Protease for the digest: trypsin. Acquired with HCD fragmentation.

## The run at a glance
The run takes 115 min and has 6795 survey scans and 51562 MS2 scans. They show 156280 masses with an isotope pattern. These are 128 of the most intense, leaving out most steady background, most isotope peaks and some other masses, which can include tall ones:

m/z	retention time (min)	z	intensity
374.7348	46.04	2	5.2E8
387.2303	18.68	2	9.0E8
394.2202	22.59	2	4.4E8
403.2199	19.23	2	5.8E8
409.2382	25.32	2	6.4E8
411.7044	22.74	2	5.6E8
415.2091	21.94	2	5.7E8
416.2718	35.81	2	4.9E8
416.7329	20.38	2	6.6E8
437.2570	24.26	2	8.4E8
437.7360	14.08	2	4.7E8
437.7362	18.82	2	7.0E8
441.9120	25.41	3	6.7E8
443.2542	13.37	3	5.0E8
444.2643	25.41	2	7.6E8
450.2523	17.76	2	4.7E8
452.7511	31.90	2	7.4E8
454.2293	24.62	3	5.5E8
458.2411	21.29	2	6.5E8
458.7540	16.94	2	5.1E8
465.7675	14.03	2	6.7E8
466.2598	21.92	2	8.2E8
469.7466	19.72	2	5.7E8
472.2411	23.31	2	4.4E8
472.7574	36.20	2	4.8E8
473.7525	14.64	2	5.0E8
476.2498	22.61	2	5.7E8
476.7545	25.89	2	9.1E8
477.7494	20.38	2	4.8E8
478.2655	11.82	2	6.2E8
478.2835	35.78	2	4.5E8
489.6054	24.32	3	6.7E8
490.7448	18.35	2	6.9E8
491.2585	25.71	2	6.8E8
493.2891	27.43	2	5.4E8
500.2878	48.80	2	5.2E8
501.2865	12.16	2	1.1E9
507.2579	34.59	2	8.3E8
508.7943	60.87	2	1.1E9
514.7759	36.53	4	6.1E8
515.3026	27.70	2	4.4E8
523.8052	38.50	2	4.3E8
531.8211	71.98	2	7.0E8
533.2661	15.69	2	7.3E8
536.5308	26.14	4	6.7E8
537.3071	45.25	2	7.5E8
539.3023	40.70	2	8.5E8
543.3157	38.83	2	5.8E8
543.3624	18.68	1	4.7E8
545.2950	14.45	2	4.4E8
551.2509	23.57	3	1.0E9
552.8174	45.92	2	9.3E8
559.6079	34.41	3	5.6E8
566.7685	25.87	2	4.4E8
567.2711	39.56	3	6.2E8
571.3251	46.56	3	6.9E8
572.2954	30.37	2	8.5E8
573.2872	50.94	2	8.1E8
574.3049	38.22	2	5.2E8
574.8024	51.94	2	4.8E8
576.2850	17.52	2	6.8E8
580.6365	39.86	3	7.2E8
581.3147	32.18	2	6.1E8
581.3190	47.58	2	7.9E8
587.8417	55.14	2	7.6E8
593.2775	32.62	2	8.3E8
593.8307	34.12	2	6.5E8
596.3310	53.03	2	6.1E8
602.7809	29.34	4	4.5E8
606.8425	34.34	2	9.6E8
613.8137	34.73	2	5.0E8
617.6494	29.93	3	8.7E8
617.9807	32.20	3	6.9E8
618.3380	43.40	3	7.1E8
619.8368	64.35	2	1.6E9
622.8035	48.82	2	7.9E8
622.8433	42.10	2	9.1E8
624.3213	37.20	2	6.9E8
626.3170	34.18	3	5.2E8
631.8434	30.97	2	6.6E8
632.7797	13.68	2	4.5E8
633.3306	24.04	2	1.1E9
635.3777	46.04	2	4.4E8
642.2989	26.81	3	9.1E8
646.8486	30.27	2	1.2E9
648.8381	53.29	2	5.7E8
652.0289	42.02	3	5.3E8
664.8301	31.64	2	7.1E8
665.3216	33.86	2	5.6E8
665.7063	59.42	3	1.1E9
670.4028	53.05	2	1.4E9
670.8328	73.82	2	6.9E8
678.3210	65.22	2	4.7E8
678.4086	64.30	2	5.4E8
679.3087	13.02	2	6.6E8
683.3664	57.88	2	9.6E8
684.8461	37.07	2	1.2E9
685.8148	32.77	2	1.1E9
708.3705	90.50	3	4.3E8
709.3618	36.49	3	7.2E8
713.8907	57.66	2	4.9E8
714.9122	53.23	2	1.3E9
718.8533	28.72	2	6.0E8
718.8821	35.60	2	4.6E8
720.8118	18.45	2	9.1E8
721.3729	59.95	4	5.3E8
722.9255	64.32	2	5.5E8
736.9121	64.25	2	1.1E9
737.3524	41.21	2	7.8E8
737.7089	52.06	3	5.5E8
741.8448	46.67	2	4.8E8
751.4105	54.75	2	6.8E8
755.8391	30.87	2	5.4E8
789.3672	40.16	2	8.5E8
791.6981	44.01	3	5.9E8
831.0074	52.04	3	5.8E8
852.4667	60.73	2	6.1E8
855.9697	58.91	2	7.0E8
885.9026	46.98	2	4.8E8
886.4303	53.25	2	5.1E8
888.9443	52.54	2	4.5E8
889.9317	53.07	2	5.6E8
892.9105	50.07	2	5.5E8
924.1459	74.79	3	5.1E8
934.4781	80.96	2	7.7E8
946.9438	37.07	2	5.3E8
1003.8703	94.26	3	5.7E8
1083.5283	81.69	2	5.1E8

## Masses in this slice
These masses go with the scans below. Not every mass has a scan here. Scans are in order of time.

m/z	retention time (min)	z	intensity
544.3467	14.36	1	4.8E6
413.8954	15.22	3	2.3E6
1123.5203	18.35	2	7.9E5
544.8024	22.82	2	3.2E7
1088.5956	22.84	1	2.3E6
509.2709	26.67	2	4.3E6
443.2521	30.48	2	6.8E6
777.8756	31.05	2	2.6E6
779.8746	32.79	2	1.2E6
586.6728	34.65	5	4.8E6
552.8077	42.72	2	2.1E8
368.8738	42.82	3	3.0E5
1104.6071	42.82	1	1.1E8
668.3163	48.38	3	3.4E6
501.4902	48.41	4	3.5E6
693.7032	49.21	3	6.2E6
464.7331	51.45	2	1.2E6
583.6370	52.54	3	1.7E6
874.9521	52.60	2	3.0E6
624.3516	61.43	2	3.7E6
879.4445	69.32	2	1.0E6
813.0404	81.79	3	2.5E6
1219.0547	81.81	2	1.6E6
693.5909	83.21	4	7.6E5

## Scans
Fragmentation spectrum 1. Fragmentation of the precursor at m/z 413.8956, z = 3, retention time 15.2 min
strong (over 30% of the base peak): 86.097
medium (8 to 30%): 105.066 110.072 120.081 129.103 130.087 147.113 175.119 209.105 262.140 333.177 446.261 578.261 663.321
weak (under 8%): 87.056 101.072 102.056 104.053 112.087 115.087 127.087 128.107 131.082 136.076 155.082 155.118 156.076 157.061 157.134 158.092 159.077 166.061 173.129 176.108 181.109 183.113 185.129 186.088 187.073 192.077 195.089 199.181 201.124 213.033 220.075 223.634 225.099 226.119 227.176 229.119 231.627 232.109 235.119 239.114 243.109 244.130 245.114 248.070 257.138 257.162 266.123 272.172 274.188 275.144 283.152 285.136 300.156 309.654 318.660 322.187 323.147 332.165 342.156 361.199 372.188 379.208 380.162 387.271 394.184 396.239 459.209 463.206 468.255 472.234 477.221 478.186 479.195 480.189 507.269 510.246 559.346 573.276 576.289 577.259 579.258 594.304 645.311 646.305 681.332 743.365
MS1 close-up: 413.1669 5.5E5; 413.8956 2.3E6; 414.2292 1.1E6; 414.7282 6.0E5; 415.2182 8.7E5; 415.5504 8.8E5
Matched peaks:
m/z 86.097: imm. L/I
m/z 110.072: imm. H
m/z 446.261: y4
m/z 333.177: y3
m/z 147.113: y1
m/z 262.140: y2
m/z 129.103: y1-H2O
m/z 130.087: y1-NH3
m/z 209.105: AH internal
m/z 663.321: b7-H2O
m/z 322.187: b3
m/z 681.332: b7
m/z 173.129: SI-CO internal
m/z 507.269: b5
m/z 559.346: y5
m/z 157.134: a2
m/z 185.129: b2
m/z 576.289: b6-H2O
m/z 201.124: SI internal
m/z 244.130: y2-H2O
m/z 361.199: b4-H2O
m/z 323.147: HGQ internal
m/z 300.156: LAD internal
m/z 195.089: HG internal
m/z 594.304: b6
m/z 101.072: imm. Q
m/z 199.181: IL-CO internal
m/z 379.208: b4
m/z 266.123: AHG internal
m/z 394.184: AHGQ internal
m/z 158.092: GQ-CO internal
m/z 227.176: IL internal
m/z 187.073: AD internal
m/z 332.165: b7-H2O++
m/z 223.634: y4++
m/z 159.077: AD-CO internal
m/z 186.088: GQ internal
m/z 245.114: y2-NH3
m/z 183.113: SI-H2O internal
m/z 181.109: AH-CO internal
Call: IAHGQSSILADK
Conf.: high

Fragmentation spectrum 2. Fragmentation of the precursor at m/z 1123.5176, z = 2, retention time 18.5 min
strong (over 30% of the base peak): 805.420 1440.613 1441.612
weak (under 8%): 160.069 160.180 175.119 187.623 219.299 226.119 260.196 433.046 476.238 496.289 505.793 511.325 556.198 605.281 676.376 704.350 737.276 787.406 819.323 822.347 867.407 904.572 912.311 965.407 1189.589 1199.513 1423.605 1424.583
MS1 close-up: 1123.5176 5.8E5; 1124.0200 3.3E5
Matched peaks: none
Call: unassigned

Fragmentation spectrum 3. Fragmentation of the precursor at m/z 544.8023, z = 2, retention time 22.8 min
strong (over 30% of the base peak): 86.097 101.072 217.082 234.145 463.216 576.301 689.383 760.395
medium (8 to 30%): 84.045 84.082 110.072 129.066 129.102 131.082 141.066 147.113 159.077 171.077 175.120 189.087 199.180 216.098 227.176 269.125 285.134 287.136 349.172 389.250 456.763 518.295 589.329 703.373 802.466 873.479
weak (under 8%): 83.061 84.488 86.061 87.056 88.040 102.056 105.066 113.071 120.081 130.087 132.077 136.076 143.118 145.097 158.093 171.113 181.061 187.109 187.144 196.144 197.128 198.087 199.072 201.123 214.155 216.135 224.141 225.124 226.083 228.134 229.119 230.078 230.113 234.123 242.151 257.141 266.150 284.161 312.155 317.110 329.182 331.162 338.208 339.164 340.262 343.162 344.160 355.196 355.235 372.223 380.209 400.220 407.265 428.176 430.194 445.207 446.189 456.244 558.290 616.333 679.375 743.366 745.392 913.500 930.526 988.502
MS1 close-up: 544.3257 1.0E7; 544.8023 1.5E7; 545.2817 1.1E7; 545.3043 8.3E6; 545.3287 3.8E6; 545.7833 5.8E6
Matched peaks:
m/z 101.072: imm. Q
m/z 86.097: imm. L/I
m/z 689.383: y6
m/z 463.216: y4
m/z 576.301: y5
m/z 234.145: y2
m/z 84.045: imm. Q-NH3
m/z 802.466: y7
m/z 269.125: b3-H2O
m/z 287.136: b3
m/z 129.102: y1-H2O
m/z 131.082: a2
m/z 216.098: SQ internal
m/z 349.172: y3
m/z 147.113: y1
m/z 159.077: b2
m/z 84.082: imm. K-NH3
m/z 456.763: y8-H2O++
m/z 227.176: LL internal
m/z 141.066: b2-H2O
m/z 199.180: LL-CO internal
m/z 372.223: a4
m/z 913.500: y8-NH3
m/z 329.182: SQL internal
m/z 214.155: QL-CO internal
m/z 400.220: b4
m/z 446.189: y4-NH3
m/z 230.078: ND internal
m/z 130.087: y1-NH3
m/z 198.087: SQ-H2O internal
m/z 343.162: IND internal
m/z 456.244: LIND internal
m/z 216.135: y2-H2O
m/z 87.056: imm. N
m/z 228.134: IN internal
m/z 331.162: y3-H2O
m/z 355.235: QLL internal
m/z 930.526: y8
m/z 430.194: INDS internal
m/z 340.262: LLI internal
m/z 242.151: QL internal
m/z 88.040: imm. D
m/z 558.290: y5-H2O
m/z 317.110: NDS internal
m/z 445.207: y4-H2O
Call: ASQLLINDSK
Conf.: high

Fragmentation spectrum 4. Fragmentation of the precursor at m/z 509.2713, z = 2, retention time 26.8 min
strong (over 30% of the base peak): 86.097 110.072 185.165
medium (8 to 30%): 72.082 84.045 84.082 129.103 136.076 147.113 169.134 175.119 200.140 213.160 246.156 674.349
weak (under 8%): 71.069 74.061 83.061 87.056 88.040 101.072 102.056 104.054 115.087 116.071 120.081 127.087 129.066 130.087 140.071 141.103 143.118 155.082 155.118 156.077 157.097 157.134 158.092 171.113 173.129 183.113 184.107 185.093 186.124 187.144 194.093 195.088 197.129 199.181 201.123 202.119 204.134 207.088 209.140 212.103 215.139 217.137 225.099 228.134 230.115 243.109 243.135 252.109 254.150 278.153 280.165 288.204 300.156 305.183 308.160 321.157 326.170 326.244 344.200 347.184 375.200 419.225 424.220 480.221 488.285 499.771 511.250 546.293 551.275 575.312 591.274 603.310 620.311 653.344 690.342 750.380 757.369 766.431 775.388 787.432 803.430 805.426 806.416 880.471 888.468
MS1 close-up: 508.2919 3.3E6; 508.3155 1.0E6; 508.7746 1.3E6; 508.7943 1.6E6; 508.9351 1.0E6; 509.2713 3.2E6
Matched peaks:
m/z 86.097: imm. L/I
m/z 175.119: y1
m/z 84.045: imm. E-H2O
m/z 674.349: y6
m/z 246.156: y2
m/z 102.056: imm. E
m/z 603.310: y5
m/z 74.061: imm. T
m/z 787.432: y7
m/z 488.285: y4
m/z 101.072: a1
m/z 212.103: b2-H2O
m/z 499.771: parent-H2O++
m/z 88.040: imm. D
m/z 158.092: y1-NH3
m/z 326.170: b3-NH3
m/z 375.200: y3
m/z 230.115: b2
m/z 300.156: LAD internal
m/z 202.119: a2
m/z 511.250: b5-H2O
Call: QTLADIEAR as its M+1 isotope
Conf.: fairly high
Alternatives: LGPGFVNGEK - very low
The fragments do not clearly separate these candidates.

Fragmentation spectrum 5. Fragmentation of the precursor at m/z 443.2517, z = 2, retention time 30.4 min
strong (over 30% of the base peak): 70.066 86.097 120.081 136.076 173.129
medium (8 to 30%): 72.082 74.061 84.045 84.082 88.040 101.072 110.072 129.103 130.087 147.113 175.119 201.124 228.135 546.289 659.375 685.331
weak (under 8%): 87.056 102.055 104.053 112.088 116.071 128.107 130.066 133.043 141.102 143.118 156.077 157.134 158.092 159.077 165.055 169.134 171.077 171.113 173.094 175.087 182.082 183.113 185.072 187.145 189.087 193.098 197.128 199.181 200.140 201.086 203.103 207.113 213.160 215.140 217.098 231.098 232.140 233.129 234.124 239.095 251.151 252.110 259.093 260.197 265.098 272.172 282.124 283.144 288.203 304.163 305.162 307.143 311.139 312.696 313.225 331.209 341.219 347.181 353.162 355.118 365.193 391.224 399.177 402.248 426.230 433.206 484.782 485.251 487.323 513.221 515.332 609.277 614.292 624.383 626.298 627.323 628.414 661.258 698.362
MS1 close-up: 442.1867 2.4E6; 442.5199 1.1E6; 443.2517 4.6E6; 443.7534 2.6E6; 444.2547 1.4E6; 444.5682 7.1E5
Matched peaks:
m/z 86.097: imm. L/I
m/z 120.081: imm. F
m/z 110.072: imm. H
m/z 129.103: y1-H2O
m/z 147.113: y1
m/z 84.082: imm. K-NH3
m/z 130.087: y1-NH3
m/z 87.056: a1
m/z 234.124: a2
m/z 260.197: y2
m/z 312.696: y5++
m/z 624.383: y5
m/z 365.193: HNL internal
m/z 399.177: b3
m/z 487.323: y4
m/z 513.221: b4
m/z 609.277: b5-NH3
m/z 341.219: NLL internal
Call: NFHNLLK
Conf.: low

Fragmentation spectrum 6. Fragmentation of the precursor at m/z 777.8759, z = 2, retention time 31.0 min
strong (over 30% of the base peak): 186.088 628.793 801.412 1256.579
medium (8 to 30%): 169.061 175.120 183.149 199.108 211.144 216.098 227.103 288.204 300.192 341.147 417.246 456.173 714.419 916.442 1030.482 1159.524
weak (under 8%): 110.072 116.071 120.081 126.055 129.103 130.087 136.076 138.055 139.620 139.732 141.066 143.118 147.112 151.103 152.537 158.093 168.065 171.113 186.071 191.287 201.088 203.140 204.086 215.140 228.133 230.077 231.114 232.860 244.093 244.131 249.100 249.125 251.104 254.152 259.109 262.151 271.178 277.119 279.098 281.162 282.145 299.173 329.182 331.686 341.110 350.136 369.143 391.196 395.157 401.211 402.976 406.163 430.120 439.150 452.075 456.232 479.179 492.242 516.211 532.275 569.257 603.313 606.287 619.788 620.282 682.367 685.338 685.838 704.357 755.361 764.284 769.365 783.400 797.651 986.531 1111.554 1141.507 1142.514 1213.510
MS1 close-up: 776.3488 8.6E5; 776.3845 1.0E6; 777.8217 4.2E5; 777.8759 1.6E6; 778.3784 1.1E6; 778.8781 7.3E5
Matched peaks:
m/z 801.412: y7
m/z 186.088: b2
m/z 1256.579: y11
m/z 628.793: y11++
m/z 456.173: PEND internal
m/z 1030.482: y9
m/z 227.103: PE internal
m/z 417.246: y3
m/z 211.144: LP internal
m/z 175.120: y1
m/z 916.442: y8
m/z 1159.524: y10
m/z 288.204: y2
m/z 169.061: b2-NH3
m/z 341.147: PEN internal
m/z 199.108: PT internal
m/z 183.149: LP-CO internal
m/z 216.098: EN-CO internal
m/z 299.173: b3
m/z 685.838: y12++ iso1
m/z 704.357: y6
m/z 685.338: y12++
m/z 532.275: y4
m/z 158.093: a2
m/z 603.313: y5
m/z 783.400: y7-H2O
m/z 619.788: y11-H2O++
m/z 620.282: y11-NH3++
m/z 1142.514: y10-H2O iso1
m/z 769.365: parent-NH3++
m/z 1141.507: y10-H2O
m/z 271.178: a3
m/z 171.113: PT-CO internal
m/z 282.145: b3-NH3
m/z 401.211: y7++
m/z 244.093: EN internal
m/z 228.133: NL internal
m/z 230.077: ND internal
m/z 281.162: b3-H2O
Call: ANLPENDPTADELR
Conf.: high

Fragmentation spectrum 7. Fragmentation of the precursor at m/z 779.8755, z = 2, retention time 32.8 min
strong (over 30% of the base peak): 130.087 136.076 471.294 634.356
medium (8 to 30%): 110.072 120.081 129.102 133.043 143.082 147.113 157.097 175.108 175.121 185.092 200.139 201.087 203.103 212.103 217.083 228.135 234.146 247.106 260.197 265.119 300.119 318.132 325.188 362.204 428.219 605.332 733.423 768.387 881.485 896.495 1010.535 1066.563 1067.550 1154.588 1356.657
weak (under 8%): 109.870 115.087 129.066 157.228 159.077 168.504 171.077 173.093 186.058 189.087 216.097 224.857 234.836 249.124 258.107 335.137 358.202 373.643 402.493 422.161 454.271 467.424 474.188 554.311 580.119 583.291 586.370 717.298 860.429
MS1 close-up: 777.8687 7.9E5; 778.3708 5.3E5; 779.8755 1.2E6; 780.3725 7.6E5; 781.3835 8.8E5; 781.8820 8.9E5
Matched peaks:
m/z 471.294: y4
m/z 634.356: y5
m/z 130.087: y1-NH3
m/z 136.076: imm. Y
m/z 212.103: PN internal
m/z 129.102: y1-H2O
m/z 175.108: a2
m/z 325.188: PNL internal
m/z 147.113: y1
m/z 200.139: NL-CO internal
m/z 217.083: TD internal
m/z 260.197: y2
m/z 185.092: b2-H2O
m/z 228.135: NL internal
m/z 203.103: b2
m/z 1067.550: y9
m/z 896.495: y7
m/z 1154.588: y10
m/z 300.119: b3-H2O
m/z 1010.535: y8
m/z 1356.657: y12
m/z 733.423: y6
m/z 318.132: b3
m/z 474.188: b5-H2O
m/z 454.271: y4-NH3
m/z 335.137: GNY internal
m/z 189.087: TD-CO internal
Call: TTDSSGNYVYPNLK
Conf.: high

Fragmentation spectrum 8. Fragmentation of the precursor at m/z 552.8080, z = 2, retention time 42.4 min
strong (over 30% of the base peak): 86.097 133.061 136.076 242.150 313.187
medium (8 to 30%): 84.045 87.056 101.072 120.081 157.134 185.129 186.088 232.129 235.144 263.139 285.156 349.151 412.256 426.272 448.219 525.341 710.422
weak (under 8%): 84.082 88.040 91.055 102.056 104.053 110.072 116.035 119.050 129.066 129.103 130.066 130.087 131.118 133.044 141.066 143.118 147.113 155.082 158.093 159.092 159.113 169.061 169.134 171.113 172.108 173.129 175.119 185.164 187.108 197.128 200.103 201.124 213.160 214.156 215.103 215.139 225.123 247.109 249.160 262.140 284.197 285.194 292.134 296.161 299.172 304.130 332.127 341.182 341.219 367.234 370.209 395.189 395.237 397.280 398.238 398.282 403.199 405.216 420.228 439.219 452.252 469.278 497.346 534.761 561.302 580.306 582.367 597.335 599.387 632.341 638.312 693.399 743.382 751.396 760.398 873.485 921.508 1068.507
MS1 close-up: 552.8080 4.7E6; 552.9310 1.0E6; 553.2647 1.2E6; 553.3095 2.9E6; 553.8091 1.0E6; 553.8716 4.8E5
Matched peaks:
m/z 136.076: imm. Y
m/z 86.097: imm. L/I
m/z 133.061: y1
m/z 313.187: b3
m/z 242.150: b2
m/z 186.088: GQ internal
m/z 87.056: imm. N
m/z 235.144: YV-CO internal
m/z 232.129: y2
m/z 349.151: GQY internal
m/z 84.045: imm. Q-NH3
m/z 101.072: imm. Q
m/z 412.256: QAIV internal
m/z 426.272: b4
m/z 263.139: YV internal
m/z 285.156: VGQ internal
m/z 710.422: b7
m/z 448.219: VGQY internal
m/z 525.341: b5
m/z 215.103: y2-NH3
m/z 284.197: AIV internal
m/z 200.103: QA internal
m/z 225.123: b2-NH3
m/z 341.219: AIVG internal
m/z 693.399: b7-NH3
m/z 873.485: b8
m/z 213.160: IV internal
m/z 582.367: b6
m/z 116.035: y1-NH3
m/z 185.164: IV-CO internal
m/z 497.346: a5
m/z 285.194: a3
m/z 296.161: b3-NH3
m/z 398.238: IVGQ internal
m/z 214.156: a2
m/z 158.093: GQ-CO internal
m/z 395.189: y3
m/z 172.108: QA-CO internal
Call: IQAIVGQYVN
Conf.: high
Probably mixed in: ALGLIAQYEK [z=2] - y1 147.113, b2 185.129, y3 439.219, y5 638.312, y6 751.396, y8 921.508

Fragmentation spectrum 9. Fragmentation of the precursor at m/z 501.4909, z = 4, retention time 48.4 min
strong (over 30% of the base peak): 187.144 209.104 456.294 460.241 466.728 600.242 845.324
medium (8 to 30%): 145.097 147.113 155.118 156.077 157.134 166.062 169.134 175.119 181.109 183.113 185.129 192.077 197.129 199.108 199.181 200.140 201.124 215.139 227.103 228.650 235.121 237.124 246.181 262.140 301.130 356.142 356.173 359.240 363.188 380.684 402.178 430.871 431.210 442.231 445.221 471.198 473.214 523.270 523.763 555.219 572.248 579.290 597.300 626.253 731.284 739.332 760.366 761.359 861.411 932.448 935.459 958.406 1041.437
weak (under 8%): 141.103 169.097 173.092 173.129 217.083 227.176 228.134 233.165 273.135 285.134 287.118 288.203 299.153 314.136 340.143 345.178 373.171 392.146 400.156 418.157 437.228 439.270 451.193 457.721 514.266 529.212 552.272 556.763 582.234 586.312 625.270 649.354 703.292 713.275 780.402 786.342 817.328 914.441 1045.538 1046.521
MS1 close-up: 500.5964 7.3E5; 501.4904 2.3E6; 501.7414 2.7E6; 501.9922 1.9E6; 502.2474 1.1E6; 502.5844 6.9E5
Matched peaks:
m/z 460.241: y4
m/z 600.242: b5
m/z 209.104: b2
m/z 845.324: b7
m/z 466.728: y8++
m/z 731.284: b6
m/z 471.198: b4
m/z 932.448: y8
m/z 861.411: y7
m/z 597.300: y5
m/z 431.210: y7++
m/z 760.366: y6
m/z 147.113: y1
m/z 262.140: y2
m/z 199.108: PT internal
m/z 157.134: LA-CO internal
m/z 235.121: HP internal
m/z 200.140: NI-CO internal
m/z 356.173: b3
m/z 442.231: y4-H2O
m/z 473.214: ATYH internal
m/z 579.290: y5-H2O
m/z 363.188: y3
m/z 301.130: YH internal
m/z 402.178: TYH internal
m/z 185.129: LA internal
m/z 572.248: a5
m/z 523.270: y9++
m/z 199.181: IL-CO internal
m/z 181.109: a2
m/z 958.406: b8
m/z 380.684: y6++
m/z 228.134: NI internal
m/z 273.135: YH-CO internal
m/z 314.136: PTD internal
m/z 392.146: FDE internal
m/z 817.328: a7
m/z 451.193: HPTD internal
m/z 227.176: IL internal
m/z 457.721: y8-H2O++
m/z 173.092: y3-H2O++
m/z 285.134: HF internal
m/z 299.153: y5++
m/z 1045.538: y9
m/z 514.266: y9-H2O++
m/z 345.178: y3-H2O
m/z 582.234: b5-H2O
m/z 703.292: a6
m/z 217.083: TD internal
m/z 914.441: y8-H2O
m/z 713.275: b6-H2O
Call: AHFDEMNILATYHPTDK
Conf.: high

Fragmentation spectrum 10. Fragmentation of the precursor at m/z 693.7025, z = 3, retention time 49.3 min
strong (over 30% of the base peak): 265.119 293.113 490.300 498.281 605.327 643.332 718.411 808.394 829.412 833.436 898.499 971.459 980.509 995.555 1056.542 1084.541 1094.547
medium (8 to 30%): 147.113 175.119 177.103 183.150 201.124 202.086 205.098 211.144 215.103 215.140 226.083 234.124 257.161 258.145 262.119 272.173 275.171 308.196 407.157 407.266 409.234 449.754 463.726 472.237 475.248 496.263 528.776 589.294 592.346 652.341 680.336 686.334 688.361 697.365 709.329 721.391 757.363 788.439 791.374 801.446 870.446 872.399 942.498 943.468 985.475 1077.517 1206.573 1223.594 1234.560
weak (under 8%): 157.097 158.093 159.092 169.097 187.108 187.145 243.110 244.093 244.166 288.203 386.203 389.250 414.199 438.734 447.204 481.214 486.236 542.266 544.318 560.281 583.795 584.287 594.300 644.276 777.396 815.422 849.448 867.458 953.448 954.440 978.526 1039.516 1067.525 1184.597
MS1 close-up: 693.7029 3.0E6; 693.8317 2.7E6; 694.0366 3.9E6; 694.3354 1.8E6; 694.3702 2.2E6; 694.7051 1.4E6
Matched peaks:
m/z 498.281: y9++
m/z 898.499: y8
m/z 995.555: y9
m/z 971.459: b8
m/z 1084.541: b9
m/z 1056.542: a9
m/z 808.394: b7
m/z 688.361: y6
m/z 449.754: y8++
m/z 589.294: y5
m/z 680.336: b6
m/z 258.145: y2-NH3
m/z 801.446: y7
m/z 147.113: y1
m/z 407.266: PPIV internal
m/z 275.171: y2
m/z 475.248: y4
m/z 215.103: b2
m/z 257.161: y2-H2O
m/z 308.196: LPP internal
m/z 592.346: PPIVNA internal
m/z 943.468: a8
m/z 791.374: b7-NH3
m/z 652.341: a6
m/z 954.440: b8-NH3
m/z 978.526: y9-NH3
m/z 414.199: VNAE internal
m/z 481.214: TNHQ internal
m/z 187.108: a2
m/z 486.236: b8++
m/z 953.448: b8-H2O
m/z 867.458: y15-H2O++
m/z 386.203: y3-H2O
m/z 1067.525: b9-NH3
Call: VDLTNHQYLPPIVNAEQK
Conf.: high

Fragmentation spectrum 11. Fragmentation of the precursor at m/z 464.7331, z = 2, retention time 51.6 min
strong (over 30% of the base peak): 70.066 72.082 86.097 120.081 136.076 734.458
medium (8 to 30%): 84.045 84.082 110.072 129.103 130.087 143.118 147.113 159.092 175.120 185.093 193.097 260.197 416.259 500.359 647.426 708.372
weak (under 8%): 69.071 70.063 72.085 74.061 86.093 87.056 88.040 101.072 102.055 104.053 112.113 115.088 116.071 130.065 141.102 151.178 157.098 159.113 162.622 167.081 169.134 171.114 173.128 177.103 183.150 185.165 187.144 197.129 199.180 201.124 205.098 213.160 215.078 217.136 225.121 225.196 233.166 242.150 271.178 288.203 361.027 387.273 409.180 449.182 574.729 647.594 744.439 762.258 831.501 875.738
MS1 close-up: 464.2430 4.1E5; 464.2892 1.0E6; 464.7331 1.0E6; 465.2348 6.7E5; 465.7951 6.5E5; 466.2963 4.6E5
Matched peaks: none
Call: no confident match

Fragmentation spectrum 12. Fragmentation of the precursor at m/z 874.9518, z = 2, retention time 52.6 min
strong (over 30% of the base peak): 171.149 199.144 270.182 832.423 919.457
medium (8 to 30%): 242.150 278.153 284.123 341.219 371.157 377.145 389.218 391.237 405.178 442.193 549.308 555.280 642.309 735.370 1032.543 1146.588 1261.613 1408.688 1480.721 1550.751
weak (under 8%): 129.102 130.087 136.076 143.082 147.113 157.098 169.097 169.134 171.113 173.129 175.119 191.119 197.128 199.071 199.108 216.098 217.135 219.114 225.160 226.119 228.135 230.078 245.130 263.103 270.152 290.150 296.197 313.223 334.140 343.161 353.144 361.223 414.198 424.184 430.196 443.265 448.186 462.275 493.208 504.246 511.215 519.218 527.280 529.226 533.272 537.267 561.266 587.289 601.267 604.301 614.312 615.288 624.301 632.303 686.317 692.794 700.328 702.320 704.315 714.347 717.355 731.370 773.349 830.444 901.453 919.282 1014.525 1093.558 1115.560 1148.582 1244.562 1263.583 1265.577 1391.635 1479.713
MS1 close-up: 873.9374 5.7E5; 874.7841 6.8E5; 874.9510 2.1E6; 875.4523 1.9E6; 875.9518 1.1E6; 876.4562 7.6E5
Matched peaks:
m/z 832.423: y8
m/z 919.457: y9
m/z 199.144: b2
m/z 270.182: b3
m/z 171.149: a2
m/z 1261.613: y12
m/z 555.280: PGESAI internal
m/z 1408.688: y13
m/z 1146.588: y11
m/z 549.308: y5
m/z 341.219: b4
m/z 1032.543: y10
m/z 284.123: PGE internal
m/z 242.150: VAA internal
m/z 278.153: y2
m/z 371.157: SPGE internal
m/z 442.193: PGESA internal
m/z 389.218: VAAF internal
m/z 405.178: AAFD internal
m/z 391.237: y3
m/z 1550.751: y15
m/z 377.145: FDN internal
m/z 1480.721: y14 iso1
m/z 735.370: y7
m/z 1479.713: y14
m/z 129.102: y1-H2O
m/z 147.113: y1
m/z 462.275: y4
m/z 263.103: FD internal
m/z 290.150: AAF internal
m/z 901.453: y9-H2O
m/z 313.223: a4
m/z 334.140: AFD internal
m/z 130.087: y1-NH3
m/z 191.119: AF-CO internal
m/z 219.114: AF internal
m/z 230.078: DN internal
m/z 245.130: IM internal
m/z 143.082: AA internal
m/z 171.113: VA internal
m/z 717.355: b7
m/z 1014.525: b10
m/z 448.186: AFDN internal
m/z 700.328: b7-NH3
m/z 343.161: DNL internal
m/z 228.135: NL internal
m/z 217.135: IM-CO internal
m/z 830.444: b8
m/z 430.196: DNLS internal
Call: VVAAFDNLSPGESAIMK
Conf.: high

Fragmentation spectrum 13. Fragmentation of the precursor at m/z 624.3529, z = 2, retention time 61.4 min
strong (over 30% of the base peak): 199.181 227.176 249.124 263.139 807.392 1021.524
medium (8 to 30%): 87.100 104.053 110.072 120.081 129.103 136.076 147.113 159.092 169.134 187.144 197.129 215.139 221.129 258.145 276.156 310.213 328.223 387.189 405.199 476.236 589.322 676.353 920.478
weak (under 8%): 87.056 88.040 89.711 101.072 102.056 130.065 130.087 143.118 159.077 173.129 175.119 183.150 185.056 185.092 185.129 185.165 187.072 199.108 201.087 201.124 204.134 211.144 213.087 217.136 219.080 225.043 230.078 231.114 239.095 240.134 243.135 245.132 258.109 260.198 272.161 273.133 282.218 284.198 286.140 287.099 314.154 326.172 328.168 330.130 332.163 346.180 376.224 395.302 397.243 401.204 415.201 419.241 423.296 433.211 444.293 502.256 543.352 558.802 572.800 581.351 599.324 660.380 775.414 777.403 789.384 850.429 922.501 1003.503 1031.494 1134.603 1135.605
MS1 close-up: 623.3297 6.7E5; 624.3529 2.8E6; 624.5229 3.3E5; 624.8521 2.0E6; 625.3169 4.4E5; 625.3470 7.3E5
Matched peaks:
m/z 199.181: a2
m/z 227.176: b2
m/z 807.392: y7
m/z 1021.524: y9
m/z 187.144: LT-CO internal
m/z 676.353: y6
m/z 215.139: LT internal
m/z 310.213: b3-H2O
m/z 476.236: y4
m/z 920.478: y8
m/z 328.223: b3
m/z 147.113: y1
m/z 129.103: y1-H2O
m/z 276.156: y2
m/z 104.053: imm. M
m/z 387.189: y3-H2O
m/z 258.145: y2-H2O
m/z 589.322: y5
m/z 197.129: LT-H2O internal
m/z 405.199: y3
m/z 130.087: y1-NH3
m/z 102.056: imm. E
m/z 201.124: SL internal
m/z 201.087: AE internal
m/z 245.132: LM internal
m/z 217.136: LM-CO internal
m/z 173.129: SL-CO internal
m/z 332.163: LMS internal
m/z 272.161: SLA internal
m/z 558.802: y10-H2O++
m/z 328.168: TLM-H2O internal
m/z 346.180: TLM internal
m/z 314.154: LMS-H2O internal
m/z 423.296: b4-H2O
m/z 1135.605: y10 iso1
m/z 401.204: SLAE internal
m/z 1134.603: y10
m/z 219.080: MS internal
m/z 433.211: TLMS internal
m/z 185.129: LA internal
m/z 789.384: y7-H2O
m/z 330.130: AEE internal
m/z 502.256: y9-H2O++
Call: LLTLMSLAEEK
Conf.: high

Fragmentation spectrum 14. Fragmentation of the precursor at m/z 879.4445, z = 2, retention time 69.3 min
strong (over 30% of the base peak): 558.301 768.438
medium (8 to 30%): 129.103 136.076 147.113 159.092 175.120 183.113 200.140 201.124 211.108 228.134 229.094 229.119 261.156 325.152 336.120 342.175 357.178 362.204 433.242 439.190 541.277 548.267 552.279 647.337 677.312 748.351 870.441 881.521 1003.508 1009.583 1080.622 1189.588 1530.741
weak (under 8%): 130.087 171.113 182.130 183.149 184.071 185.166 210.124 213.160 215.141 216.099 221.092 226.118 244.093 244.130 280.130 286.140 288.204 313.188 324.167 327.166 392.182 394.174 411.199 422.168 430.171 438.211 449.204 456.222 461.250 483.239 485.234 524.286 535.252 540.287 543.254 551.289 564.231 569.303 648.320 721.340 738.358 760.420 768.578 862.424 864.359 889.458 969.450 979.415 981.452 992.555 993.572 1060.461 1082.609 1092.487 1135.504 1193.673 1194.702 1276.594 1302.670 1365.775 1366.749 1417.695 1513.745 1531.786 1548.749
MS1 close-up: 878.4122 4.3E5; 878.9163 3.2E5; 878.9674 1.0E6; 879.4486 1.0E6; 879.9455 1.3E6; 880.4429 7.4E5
Matched peaks:
m/z 200.140: a2
m/z 548.267: y5
m/z 1189.588: y10
m/z 552.279: b5-NH3
m/z 1003.508: y9
m/z 433.242: y4
m/z 439.190: b4-NH3
m/z 129.103: y1-H2O
m/z 228.134: b2
m/z 342.175: b3
m/z 261.156: y2
m/z 647.337: y6
m/z 1530.741: y13
m/z 362.204: y3
m/z 159.092: imm. W
m/z 325.152: b3-NH3
m/z 211.108: b2-NH3
m/z 870.441: parent-H2O++
m/z 147.113: y1
m/z 357.178: NEL internal
m/z 760.420: y7
m/z 244.130: y2-NH3
m/z 438.211: b4-H2O
m/z 324.167: b3-H2O
m/z 286.140: VDA internal
m/z 738.358: b6-NH3
m/z 430.171: WNE internal
m/z 1302.670: y11
m/z 210.124: b2-H2O
m/z 543.254: LWNE internal
m/z 551.289: b5-H2O
m/z 130.087: y1-NH3
m/z 981.452: b8-NH3
m/z 889.458: y8
m/z 1513.745: y13-NH3
m/z 456.222: b4
m/z 569.303: b5
Call: QVNNLWNELVDATNK
Conf.: high

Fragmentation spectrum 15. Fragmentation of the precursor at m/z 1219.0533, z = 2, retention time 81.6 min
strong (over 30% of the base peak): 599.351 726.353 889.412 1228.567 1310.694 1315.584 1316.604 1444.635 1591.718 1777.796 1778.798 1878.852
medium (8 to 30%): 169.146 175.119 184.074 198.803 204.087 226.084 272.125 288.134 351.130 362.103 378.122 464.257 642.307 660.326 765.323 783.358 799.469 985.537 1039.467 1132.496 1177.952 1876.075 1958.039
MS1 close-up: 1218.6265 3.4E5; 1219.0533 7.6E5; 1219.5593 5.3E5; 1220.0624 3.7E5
Matched peaks:
m/z 1591.718: y13
m/z 1315.584: y11
m/z 1228.567: y10
m/z 1444.635: y12
m/z 1778.798: y14 iso1
m/z 1777.796: y14
m/z 1878.852: y15
m/z 889.412: y7
m/z 726.353: y6
m/z 642.307: b7-H2O
m/z 765.323: PNQYFD internal
m/z 660.326: b7
m/z 464.257: y4
m/z 272.125: b3
m/z 288.134: TW internal
Call: GDVSSLTWFESPNQYFDSMVK
Conf.: high

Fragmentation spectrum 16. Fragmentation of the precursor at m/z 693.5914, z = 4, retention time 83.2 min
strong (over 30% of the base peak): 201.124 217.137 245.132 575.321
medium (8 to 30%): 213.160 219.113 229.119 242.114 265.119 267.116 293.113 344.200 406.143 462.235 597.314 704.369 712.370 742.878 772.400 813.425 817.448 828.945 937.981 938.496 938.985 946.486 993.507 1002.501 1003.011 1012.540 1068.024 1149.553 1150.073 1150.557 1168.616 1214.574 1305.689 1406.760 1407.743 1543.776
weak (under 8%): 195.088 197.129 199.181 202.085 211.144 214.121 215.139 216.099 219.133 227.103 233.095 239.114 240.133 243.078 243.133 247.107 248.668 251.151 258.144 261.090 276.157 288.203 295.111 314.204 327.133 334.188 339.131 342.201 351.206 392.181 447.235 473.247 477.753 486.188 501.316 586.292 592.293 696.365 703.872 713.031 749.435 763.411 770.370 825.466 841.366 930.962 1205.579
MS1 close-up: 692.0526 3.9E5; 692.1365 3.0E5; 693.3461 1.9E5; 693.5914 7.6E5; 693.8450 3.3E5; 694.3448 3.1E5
Matched peaks:
m/z 217.137: a2
m/z 245.132: b2
m/z 201.124: VE-CO internal
m/z 575.321: y4
m/z 1003.011: y16++ iso1
m/z 229.119: VE internal
m/z 1068.024: y17++
m/z 462.235: y3
m/z 265.119: EY-CO internal
m/z 1002.501: y16++
m/z 267.116: YM-CO internal
m/z 937.981: y15++
m/z 712.370: y5
m/z 1168.616: y9
m/z 993.507: y16-H2O++
m/z 772.400: y12++
m/z 1149.553: y18++
m/z 293.113: EY internal
m/z 704.369: y11++ iso1
m/z 828.945: y13++
m/z 1305.689: y10
m/z 1406.760: y11
m/z 344.200: b3
m/z 1543.776: y12
m/z 213.160: LV internal
m/z 1205.579: y19-NH3++
m/z 258.144: y2-H2O
m/z 233.095: ME-CO internal
m/z 392.181: VEY internal
m/z 763.411: y12-H2O++
m/z 215.139: EL-CO internal
m/z 825.466: y6
m/z 770.370: b19+++
m/z 239.114: HT internal
m/z 276.157: y2
m/z 251.151: IH internal
m/z 261.090: ME internal
m/z 473.247: b4
m/z 295.111: YM internal
m/z 703.872: y11++
m/z 243.133: EL internal
m/z 342.201: LVE internal
m/z 243.078: ME-H2O internal
Call: MLVEYMESMIHTHTELLHLWEK as its M+1 isotope
Conf.: high

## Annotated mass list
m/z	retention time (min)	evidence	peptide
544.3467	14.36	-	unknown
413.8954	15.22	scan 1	IAHGQSSILADK
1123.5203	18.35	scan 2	unknown
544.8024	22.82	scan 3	ASQLLINDSK
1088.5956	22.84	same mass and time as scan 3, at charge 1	ASQLLINDSK
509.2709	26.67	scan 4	QTLADIEAR as its M+1 isotope
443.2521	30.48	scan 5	NFHNLLK (only a guess)
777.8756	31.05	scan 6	ANLPENDPTADELR
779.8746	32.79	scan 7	TTDSSGNYVYPNLK
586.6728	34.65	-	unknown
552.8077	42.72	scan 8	IQAIVGQYVN
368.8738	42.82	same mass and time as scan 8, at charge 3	IQAIVGQYVN
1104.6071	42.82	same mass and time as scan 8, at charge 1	IQAIVGQYVN
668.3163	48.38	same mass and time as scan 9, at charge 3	AHFDEMNILATYHPTDK
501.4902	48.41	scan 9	AHFDEMNILATYHPTDK
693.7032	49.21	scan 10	VDLTNHQYLPPIVNAEQK
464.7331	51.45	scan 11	unknown
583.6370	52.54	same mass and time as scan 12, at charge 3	VVAAFDNLSPGESAIMK
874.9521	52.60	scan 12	VVAAFDNLSPGESAIMK
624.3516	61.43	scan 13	LLTLMSLAEEK
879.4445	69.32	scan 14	QVNNLWNELVDATNK
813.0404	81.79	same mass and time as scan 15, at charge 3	GDVSSLTWFESPNQYFDSMVK
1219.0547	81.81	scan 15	GDVSSLTWFESPNQYFDSMVK
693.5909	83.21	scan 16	MLVEYMESMIHTHTELLHLWEK as its M+1 isotope